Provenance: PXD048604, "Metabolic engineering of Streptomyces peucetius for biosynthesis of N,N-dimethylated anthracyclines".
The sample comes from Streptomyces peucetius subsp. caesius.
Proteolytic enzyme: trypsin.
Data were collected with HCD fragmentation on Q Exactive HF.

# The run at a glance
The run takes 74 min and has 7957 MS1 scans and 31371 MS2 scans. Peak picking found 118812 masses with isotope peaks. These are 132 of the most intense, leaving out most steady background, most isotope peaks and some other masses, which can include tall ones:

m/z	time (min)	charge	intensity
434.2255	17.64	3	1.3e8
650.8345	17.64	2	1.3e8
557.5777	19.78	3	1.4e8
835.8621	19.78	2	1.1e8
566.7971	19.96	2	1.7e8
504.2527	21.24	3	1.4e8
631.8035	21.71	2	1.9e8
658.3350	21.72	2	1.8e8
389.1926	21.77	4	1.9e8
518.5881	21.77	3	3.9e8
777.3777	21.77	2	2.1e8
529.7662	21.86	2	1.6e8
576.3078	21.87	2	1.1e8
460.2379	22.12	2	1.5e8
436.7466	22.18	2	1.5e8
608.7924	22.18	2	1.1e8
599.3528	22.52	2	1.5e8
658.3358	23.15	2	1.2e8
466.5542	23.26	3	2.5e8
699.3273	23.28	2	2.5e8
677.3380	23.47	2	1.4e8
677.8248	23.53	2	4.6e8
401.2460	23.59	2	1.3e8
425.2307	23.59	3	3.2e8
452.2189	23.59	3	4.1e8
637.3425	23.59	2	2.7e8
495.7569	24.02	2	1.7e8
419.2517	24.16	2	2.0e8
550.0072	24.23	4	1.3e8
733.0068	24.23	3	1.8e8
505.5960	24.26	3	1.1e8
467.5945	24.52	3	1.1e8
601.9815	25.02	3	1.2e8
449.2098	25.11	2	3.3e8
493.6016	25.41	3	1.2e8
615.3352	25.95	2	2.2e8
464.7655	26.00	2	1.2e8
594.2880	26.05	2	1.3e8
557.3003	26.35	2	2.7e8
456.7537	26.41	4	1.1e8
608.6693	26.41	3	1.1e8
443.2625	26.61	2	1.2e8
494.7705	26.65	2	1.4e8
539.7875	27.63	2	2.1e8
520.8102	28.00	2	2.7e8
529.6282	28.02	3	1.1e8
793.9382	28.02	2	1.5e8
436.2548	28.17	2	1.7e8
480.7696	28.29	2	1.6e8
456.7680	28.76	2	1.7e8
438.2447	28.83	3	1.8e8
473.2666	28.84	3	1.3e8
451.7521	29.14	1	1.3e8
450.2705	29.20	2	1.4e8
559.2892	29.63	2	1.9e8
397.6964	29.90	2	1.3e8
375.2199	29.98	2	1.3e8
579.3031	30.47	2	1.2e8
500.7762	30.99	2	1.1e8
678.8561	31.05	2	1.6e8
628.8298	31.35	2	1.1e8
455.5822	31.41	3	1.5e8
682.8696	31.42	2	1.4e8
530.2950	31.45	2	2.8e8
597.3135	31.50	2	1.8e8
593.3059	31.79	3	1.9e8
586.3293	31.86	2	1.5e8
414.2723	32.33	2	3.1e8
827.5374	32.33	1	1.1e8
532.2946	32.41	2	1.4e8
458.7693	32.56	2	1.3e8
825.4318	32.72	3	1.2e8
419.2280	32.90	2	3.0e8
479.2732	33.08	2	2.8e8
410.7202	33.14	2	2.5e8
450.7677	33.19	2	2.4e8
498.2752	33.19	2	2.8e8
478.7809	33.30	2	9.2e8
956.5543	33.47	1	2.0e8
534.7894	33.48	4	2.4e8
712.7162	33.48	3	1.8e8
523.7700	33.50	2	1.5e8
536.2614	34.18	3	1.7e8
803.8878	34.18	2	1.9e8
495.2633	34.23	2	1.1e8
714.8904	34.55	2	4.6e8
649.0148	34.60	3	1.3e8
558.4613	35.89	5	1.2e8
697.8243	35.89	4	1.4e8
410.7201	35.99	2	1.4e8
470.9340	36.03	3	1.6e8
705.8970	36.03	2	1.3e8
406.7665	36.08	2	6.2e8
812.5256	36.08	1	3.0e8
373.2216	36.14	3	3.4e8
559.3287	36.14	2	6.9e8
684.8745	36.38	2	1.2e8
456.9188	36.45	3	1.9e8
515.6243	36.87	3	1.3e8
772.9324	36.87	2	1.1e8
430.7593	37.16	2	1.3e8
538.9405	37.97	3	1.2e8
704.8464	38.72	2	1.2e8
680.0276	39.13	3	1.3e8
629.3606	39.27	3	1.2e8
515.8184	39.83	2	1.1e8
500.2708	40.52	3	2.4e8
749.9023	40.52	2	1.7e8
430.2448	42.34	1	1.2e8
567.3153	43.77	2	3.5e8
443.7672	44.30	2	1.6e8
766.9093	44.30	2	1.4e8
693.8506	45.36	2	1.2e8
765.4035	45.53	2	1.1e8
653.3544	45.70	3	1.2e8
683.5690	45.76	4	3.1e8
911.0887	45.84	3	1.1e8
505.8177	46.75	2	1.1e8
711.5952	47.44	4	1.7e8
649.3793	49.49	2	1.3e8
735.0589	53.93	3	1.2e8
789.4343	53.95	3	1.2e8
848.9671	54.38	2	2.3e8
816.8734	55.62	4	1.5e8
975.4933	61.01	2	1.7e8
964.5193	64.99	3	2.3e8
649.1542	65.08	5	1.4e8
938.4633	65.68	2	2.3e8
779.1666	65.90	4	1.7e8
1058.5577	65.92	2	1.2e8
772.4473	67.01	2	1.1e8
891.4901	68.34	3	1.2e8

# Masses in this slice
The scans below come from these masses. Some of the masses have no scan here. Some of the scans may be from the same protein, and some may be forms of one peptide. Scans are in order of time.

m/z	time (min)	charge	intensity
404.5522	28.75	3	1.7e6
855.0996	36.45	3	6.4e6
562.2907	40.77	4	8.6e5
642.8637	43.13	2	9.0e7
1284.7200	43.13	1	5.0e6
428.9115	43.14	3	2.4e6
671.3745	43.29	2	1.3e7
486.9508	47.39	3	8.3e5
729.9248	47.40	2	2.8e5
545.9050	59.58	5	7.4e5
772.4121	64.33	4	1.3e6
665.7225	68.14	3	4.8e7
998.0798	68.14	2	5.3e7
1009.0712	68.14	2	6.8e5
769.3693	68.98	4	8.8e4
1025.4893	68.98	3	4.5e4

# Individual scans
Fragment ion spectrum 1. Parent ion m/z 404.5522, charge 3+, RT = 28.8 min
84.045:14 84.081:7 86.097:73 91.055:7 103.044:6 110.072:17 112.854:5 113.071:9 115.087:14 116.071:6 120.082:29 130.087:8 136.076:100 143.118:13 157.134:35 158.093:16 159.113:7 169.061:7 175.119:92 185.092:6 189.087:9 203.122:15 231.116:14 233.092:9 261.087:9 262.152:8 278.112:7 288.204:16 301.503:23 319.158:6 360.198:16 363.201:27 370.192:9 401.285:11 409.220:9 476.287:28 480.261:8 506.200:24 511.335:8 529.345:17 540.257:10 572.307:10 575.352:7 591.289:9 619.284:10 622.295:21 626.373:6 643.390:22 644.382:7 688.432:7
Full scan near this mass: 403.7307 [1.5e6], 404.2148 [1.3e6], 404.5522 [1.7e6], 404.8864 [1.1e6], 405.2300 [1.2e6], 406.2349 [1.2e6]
Interpreted peaks:
175.12 → y1
262.15 → y2
363.20 → y3
476.29 → y4
575.35 → y5
688.43 → y6
158.09 → y1-NH3
169.06 → b2-H2O
506.20 → b5-H2O
619.28 → b6-H2O
84.05 → imm(E-H2O)
86.10 → imm(L/I)
110.07 → imm(H)
Rank 1: EGAEHLVLTSR
How sure: 98%

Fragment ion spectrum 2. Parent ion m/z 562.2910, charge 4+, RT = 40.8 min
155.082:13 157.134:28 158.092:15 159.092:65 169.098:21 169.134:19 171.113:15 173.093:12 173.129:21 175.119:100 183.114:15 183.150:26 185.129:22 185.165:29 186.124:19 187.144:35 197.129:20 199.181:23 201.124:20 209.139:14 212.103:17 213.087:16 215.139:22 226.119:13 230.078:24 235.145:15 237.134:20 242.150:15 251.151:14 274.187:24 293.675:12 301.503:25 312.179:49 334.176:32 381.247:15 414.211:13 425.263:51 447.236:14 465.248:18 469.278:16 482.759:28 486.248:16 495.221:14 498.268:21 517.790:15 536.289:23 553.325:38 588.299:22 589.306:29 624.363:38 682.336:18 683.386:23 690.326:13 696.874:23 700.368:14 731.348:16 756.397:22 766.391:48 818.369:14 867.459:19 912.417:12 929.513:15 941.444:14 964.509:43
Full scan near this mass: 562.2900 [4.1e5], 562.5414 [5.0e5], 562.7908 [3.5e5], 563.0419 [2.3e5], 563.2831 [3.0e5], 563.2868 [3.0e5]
Interpreted peaks: -
Rank 1: not identified

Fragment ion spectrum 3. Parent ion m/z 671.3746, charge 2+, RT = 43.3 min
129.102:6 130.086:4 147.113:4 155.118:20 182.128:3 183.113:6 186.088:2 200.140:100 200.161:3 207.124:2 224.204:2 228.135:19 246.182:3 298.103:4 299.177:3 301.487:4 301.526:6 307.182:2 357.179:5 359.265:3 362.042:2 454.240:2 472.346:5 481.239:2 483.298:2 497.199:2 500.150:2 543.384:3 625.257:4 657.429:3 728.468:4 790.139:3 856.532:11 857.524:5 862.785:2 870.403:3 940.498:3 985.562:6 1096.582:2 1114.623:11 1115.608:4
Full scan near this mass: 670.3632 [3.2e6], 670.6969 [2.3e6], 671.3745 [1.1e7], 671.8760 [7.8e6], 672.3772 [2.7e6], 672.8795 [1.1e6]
Interpreted peaks:
147.11 → y1
246.18 → y2
359.27 → y3
472.35 → y4
543.38 → y5
657.43 → y6
728.47 → y7
856.53 → y9
985.56 → y10
1114.62 → y11
228.14 → b2
357.18 → b3
870.40 → b9
1096.58 → b11
129.10 → y1-H2O
130.09 → y1-NH3
200.14 → a2
186.09 → internal AN
Rank 1: [+57.0215]-GIEEGAANALLVK
How sure: 70%

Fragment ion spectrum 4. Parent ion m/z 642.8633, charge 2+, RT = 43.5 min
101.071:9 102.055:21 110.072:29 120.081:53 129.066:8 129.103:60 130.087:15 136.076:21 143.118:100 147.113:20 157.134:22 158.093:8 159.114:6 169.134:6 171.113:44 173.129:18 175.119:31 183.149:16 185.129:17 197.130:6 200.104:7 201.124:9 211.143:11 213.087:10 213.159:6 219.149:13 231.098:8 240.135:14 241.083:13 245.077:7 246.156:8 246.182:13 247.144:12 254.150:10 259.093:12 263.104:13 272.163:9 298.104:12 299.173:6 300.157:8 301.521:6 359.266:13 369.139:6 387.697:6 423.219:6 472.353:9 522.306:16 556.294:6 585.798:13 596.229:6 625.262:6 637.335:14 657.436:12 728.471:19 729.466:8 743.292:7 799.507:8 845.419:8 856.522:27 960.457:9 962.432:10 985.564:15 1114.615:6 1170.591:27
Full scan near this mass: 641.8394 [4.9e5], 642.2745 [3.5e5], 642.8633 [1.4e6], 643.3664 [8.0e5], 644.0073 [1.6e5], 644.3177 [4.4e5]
Interpreted peaks:
147.11 → y1
246.18 → y2
359.27 → y3
472.35 → y4
657.44 → y6
728.47 → y7
799.51 → y8
856.52 → y9
985.56 → y10
1114.62 → y11
171.11 → b2
300.16 → b3
129.10 → y1-H2O
130.09 → y1-NH3
143.12 → a2
272.16 → a3
200.10 → internal GAA
299.17 → internal NAL
102.06 → imm(E)
Rank 1: GIEEGAANALLVK
How sure: 99%

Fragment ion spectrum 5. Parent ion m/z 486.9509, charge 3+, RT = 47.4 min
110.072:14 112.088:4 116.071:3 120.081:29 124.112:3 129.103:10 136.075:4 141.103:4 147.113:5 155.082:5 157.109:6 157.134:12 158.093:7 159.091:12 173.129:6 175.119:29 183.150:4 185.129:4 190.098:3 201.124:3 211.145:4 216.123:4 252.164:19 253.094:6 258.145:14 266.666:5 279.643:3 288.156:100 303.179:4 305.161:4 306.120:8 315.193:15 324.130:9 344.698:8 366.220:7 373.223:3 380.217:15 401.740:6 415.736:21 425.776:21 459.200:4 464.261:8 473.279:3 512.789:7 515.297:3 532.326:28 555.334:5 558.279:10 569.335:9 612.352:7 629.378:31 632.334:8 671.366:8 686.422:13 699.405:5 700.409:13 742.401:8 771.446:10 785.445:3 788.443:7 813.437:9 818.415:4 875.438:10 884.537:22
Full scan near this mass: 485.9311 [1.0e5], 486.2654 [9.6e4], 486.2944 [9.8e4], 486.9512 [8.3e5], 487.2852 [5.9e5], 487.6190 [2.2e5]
Interpreted peaks:
175.12 → y1
532.33 → y4
266.67 → y4++
629.38 → y5
315.19 → y5++
700.41 → y6
771.45 → y7
884.54 → y8
157.11 → b2++
288.16 → b4++
344.70 → b5++
380.22 → b6++
415.74 → b7++
464.26 → b8++
512.79 → b9++
569.34 → b10++
158.09 → y1-NH3
305.16 → y2-NH3
515.30 → y4-NH3
612.35 → y5-NH3
558.28 → b4-NH3
279.64 → b4-NH3++
671.37 → b5-NH3
742.40 → b6-NH3
813.44 → b7-NH3
157.13 → internal LA-CO
183.15 → internal PL-CO
185.13 → internal LA
211.15 → internal PL
112.09 → imm(R-NH3)
120.08 → imm(F)
Rank 1: RRFDLAAPPLFR
How sure: 99%

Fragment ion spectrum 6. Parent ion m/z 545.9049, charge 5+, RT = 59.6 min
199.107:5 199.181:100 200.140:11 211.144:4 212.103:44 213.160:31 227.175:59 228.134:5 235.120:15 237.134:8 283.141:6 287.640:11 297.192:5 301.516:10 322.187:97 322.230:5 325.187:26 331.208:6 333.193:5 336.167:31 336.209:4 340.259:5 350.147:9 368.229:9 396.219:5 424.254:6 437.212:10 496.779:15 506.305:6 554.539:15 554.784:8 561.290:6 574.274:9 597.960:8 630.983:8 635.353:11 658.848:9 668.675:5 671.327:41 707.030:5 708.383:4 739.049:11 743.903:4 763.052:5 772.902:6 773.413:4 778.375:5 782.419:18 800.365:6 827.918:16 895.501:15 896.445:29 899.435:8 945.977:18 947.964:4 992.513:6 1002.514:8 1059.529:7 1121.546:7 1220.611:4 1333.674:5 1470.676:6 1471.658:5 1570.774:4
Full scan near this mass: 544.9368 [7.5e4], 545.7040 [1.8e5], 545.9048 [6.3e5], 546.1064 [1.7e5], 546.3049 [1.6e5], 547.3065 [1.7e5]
Interpreted peaks:
322.19 → y2
437.21 → y3
574.27 → y4
287.64 → y4++
671.33 → y5
336.17 → y5++
800.37 → y6
899.44 → y7
778.38 → y12++
827.92 → y13++
896.45 → y14++
597.96 → y14+++
945.98 → y15++
630.98 → y15+++
1002.51 → y16++
668.68 → y16+++
1059.53 → y17++
739.05 → y18+++
227.18 → b2
340.26 → b3
199.18 → a2
200.14 → internal NI-CO
212.10 → internal PN
213.16 → internal LV
228.13 → internal NI
235.12 → internal PH
237.13 → internal VH
283.14 → internal APN
325.19 → internal PNI
350.15 → internal PHD
424.25 → internal PNIV
Rank 1: LLLVAPNIVHVERELEVEPHDFR with an M+1 precursor
How sure: 99%

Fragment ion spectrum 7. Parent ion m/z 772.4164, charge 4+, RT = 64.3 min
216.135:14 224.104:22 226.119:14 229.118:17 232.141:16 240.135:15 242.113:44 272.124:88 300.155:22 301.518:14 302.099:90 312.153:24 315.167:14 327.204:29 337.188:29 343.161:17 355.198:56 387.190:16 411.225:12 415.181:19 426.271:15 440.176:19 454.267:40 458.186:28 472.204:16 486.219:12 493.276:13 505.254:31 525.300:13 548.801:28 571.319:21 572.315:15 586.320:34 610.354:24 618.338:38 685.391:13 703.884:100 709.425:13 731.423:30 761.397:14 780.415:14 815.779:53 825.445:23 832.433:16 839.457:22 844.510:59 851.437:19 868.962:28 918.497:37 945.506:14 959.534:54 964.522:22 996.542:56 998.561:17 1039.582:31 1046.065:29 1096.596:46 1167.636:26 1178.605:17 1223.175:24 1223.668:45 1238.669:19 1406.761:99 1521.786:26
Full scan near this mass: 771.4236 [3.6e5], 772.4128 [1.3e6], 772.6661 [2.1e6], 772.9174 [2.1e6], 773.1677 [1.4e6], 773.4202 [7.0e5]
Interpreted peaks:
232.14 → y2
505.25 → y4
618.34 → y5
731.42 → y6
844.51 → y7
959.53 → y8
1096.60 → y9
548.80 → y9++
1167.64 → y10
1238.67 → y11
1406.76 → y13
703.88 → y13++
1521.79 → y14
761.40 → y14++
825.45 → y15++
868.96 → y16++
918.50 → y17++
996.54 → y19++
1046.07 → y20++
1223.18 → y24++
815.78 → y24+++
839.46 → y25+++
272.12 → b3
343.16 → b4
458.19 → b5
1178.61 → b25++
440.18 → b5-H2O
832.43 → b18-NH3++
315.17 → a4
216.14 → internal SK
224.10 → internal PGS-H2O
226.12 → internal APG
229.12 → internal DI
240.14 → internal PAA
242.11 → internal PGS
300.16 → internal ADI
302.10 → internal DAD
355.20 → internal PGSL
415.18 → internal DADI
454.27 → internal PGSLV
1223.67 → y24++ isotope
Rank 1: GVDADIAPGSLVGVVSKDPAAAHDLLLC[+57.0215]LGR
How sure: 99%

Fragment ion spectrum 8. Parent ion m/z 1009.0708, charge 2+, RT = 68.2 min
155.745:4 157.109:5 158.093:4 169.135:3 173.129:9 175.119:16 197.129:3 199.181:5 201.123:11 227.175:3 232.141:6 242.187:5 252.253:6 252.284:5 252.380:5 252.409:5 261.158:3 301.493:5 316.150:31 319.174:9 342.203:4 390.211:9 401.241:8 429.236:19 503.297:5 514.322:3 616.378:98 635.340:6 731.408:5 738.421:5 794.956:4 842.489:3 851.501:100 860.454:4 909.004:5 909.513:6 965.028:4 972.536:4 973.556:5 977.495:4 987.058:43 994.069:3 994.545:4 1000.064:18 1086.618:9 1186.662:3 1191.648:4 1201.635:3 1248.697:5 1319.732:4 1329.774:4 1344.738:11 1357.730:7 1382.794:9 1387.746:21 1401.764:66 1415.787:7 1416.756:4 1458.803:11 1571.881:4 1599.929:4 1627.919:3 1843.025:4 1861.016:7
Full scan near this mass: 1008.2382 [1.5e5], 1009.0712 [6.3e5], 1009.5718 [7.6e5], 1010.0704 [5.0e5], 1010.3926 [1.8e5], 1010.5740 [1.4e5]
Interpreted peaks: -
Rank 1: unassigned

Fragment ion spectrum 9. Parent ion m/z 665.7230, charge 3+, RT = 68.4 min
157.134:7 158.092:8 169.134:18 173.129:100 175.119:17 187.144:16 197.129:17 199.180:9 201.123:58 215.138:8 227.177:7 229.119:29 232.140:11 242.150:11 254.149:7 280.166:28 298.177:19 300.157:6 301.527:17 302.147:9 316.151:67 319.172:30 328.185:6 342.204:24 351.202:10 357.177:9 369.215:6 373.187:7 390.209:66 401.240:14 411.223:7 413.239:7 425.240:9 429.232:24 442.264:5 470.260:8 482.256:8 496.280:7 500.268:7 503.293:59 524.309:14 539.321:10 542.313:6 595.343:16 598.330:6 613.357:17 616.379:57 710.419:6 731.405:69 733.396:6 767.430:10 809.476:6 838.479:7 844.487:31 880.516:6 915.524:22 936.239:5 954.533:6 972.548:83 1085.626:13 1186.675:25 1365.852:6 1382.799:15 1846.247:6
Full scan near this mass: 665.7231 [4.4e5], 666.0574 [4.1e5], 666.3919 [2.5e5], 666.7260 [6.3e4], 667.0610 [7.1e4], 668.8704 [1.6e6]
Interpreted peaks:
175.12 → y1
232.14 → y2
319.17 → y3
390.21 → y4
503.29 → y5
616.38 → y6
731.41 → y7
844.49 → y8
915.52 → y9
972.55 → y10
1085.63 → y11
1186.68 → y12
1382.80 → y14
201.12 → b2
316.15 → b3
429.23 → b4
542.31 → b5
613.36 → b6
809.48 → b8
158.09 → y1-NH3
302.15 → y3-NH3
373.19 → y4-NH3
954.53 → y10-H2O
411.22 → b4-H2O
524.31 → b5-H2O
595.34 → b6-H2O
173.13 → a2
401.24 → a4
169.13 → internal PV-CO
187.14 → internal TI-CO
197.13 → internal PV
199.18 → internal LI-CO
215.14 → internal TI
227.18 → internal LI
229.12 → internal DL
242.15 → internal IGA
280.17 → internal PVT-H2O
298.18 → internal PVT
300.16 → internal ALD
328.19 → internal VDL
342.20 → internal DLI
357.18 → internal GALD
369.22 → internal APVT
413.24 → internal DLIA
539.32 → internal PVTIGA
Rank 1: TVDLIAPVTIGALDLIASGR
How sure: 99%

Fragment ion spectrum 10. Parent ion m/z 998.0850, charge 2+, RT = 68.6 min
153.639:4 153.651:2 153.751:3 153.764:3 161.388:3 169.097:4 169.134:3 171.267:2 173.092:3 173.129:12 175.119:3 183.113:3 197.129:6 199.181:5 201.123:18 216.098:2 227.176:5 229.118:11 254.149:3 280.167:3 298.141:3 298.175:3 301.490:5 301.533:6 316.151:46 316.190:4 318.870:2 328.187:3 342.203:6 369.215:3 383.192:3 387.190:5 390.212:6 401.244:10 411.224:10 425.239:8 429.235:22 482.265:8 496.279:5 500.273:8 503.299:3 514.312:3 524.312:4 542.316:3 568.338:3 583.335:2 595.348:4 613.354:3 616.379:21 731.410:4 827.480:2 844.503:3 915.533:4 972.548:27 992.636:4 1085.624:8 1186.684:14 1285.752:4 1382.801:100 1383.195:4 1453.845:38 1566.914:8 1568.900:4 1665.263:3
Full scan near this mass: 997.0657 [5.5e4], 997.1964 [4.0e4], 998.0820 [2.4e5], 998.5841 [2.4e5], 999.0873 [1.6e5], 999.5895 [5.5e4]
The same neutral mass as scan 9, at another charge and at about the same time. Shared peaks include scan 9's y6, y7, y8, y9, y10, y11, y12 and y14.
Interpreted peaks:
175.12 → y1
390.21 → y4
503.30 → y5
616.38 → y6
731.41 → y7
844.50 → y8
915.53 → y9
972.55 → y10
1085.62 → y11
1186.68 → y12
1285.75 → y13
1382.80 → y14
1453.85 → y15
1566.91 → y16
201.12 → b2
316.15 → b3
429.24 → b4
542.32 → b5
613.35 → b6
183.11 → b2-H2O
298.14 → b3-H2O
411.22 → b4-H2O
524.31 → b5-H2O
595.35 → b6-H2O
173.13 → a2
169.10 → internal AP
169.13 → internal PV-CO
197.13 → internal PV
199.18 → internal LI-CO
216.10 → internal ASG
227.18 → internal LI
229.12 → internal DL
280.17 → internal PVT-H2O
298.18 → internal PVT
328.19 → internal VDL
342.20 → internal DLI
369.22 → internal APVT
Rank 1: TVDLIAPVTIGALDLIASGR
How sure: 99%

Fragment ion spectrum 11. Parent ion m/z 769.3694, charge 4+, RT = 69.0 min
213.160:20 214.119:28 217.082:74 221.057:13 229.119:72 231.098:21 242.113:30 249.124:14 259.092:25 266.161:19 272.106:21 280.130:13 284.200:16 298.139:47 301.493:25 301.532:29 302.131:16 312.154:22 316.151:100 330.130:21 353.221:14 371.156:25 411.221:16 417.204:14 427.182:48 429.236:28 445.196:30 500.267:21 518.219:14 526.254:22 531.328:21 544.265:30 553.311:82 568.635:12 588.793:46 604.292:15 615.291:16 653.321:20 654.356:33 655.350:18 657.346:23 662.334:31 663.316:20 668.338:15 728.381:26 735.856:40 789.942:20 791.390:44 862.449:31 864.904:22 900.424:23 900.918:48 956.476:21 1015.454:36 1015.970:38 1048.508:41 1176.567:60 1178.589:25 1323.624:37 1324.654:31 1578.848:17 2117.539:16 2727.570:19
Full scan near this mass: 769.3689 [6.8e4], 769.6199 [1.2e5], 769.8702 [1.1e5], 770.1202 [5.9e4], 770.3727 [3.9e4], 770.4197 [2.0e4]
Interpreted peaks:
553.31 → y5
654.36 → y6
862.45 → y8
1048.51 → y10
1176.57 → y12
588.79 → y12++
1323.62 → y13
662.33 → y13++
735.86 → y14++
864.90 → y16++
900.42 → y17++
1015.45 → y19++
229.12 → b2
316.15 → b3
445.20 → b4
544.27 → b5
657.35 → b6
728.38 → b7
266.16 → y2-H2O
653.32 → y13-H2O++
791.39 → y15-H2O++
298.14 → b3-H2O
427.18 → b4-H2O
526.25 → b5-H2O
213.16 → internal VL
217.08 → internal SE
231.10 → internal TE
259.09 → internal EE
330.13 → internal EAE
429.24 → internal ISEV
900.92 → y17++ isotope
Rank 1: DISEVLAMSVTEAEEFFGAGEAHTPTAHK
How sure: 99%

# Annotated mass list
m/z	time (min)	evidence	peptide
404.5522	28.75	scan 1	EGAEHLVLTSR
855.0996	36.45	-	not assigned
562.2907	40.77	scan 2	not assigned
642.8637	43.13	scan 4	GIEEGAANALLVK
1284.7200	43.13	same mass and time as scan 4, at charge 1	GIEEGAANALLVK
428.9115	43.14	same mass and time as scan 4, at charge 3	GIEEGAANALLVK
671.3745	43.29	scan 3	[+57.0215]-GIEEGAANALLVK (uncertain)
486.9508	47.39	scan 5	RRFDLAAPPLFR
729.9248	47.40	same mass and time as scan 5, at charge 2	RRFDLAAPPLFR
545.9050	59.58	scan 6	LLLVAPNIVHVERELEVEPHDFR with an M+1 precursor
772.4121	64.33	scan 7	GVDADIAPGSLVGVVSKDPAAAHDLLLC[+57.0215]LGR
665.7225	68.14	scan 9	TVDLIAPVTIGALDLIASGR
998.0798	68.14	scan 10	TVDLIAPVTIGALDLIASGR
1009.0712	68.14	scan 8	not assigned
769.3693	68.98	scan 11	DISEVLAMSVTEAEEFFGAGEAHTPTAHK
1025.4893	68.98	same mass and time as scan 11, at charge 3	DISEVLAMSVTEAEEFFGAGEAHTPTAHK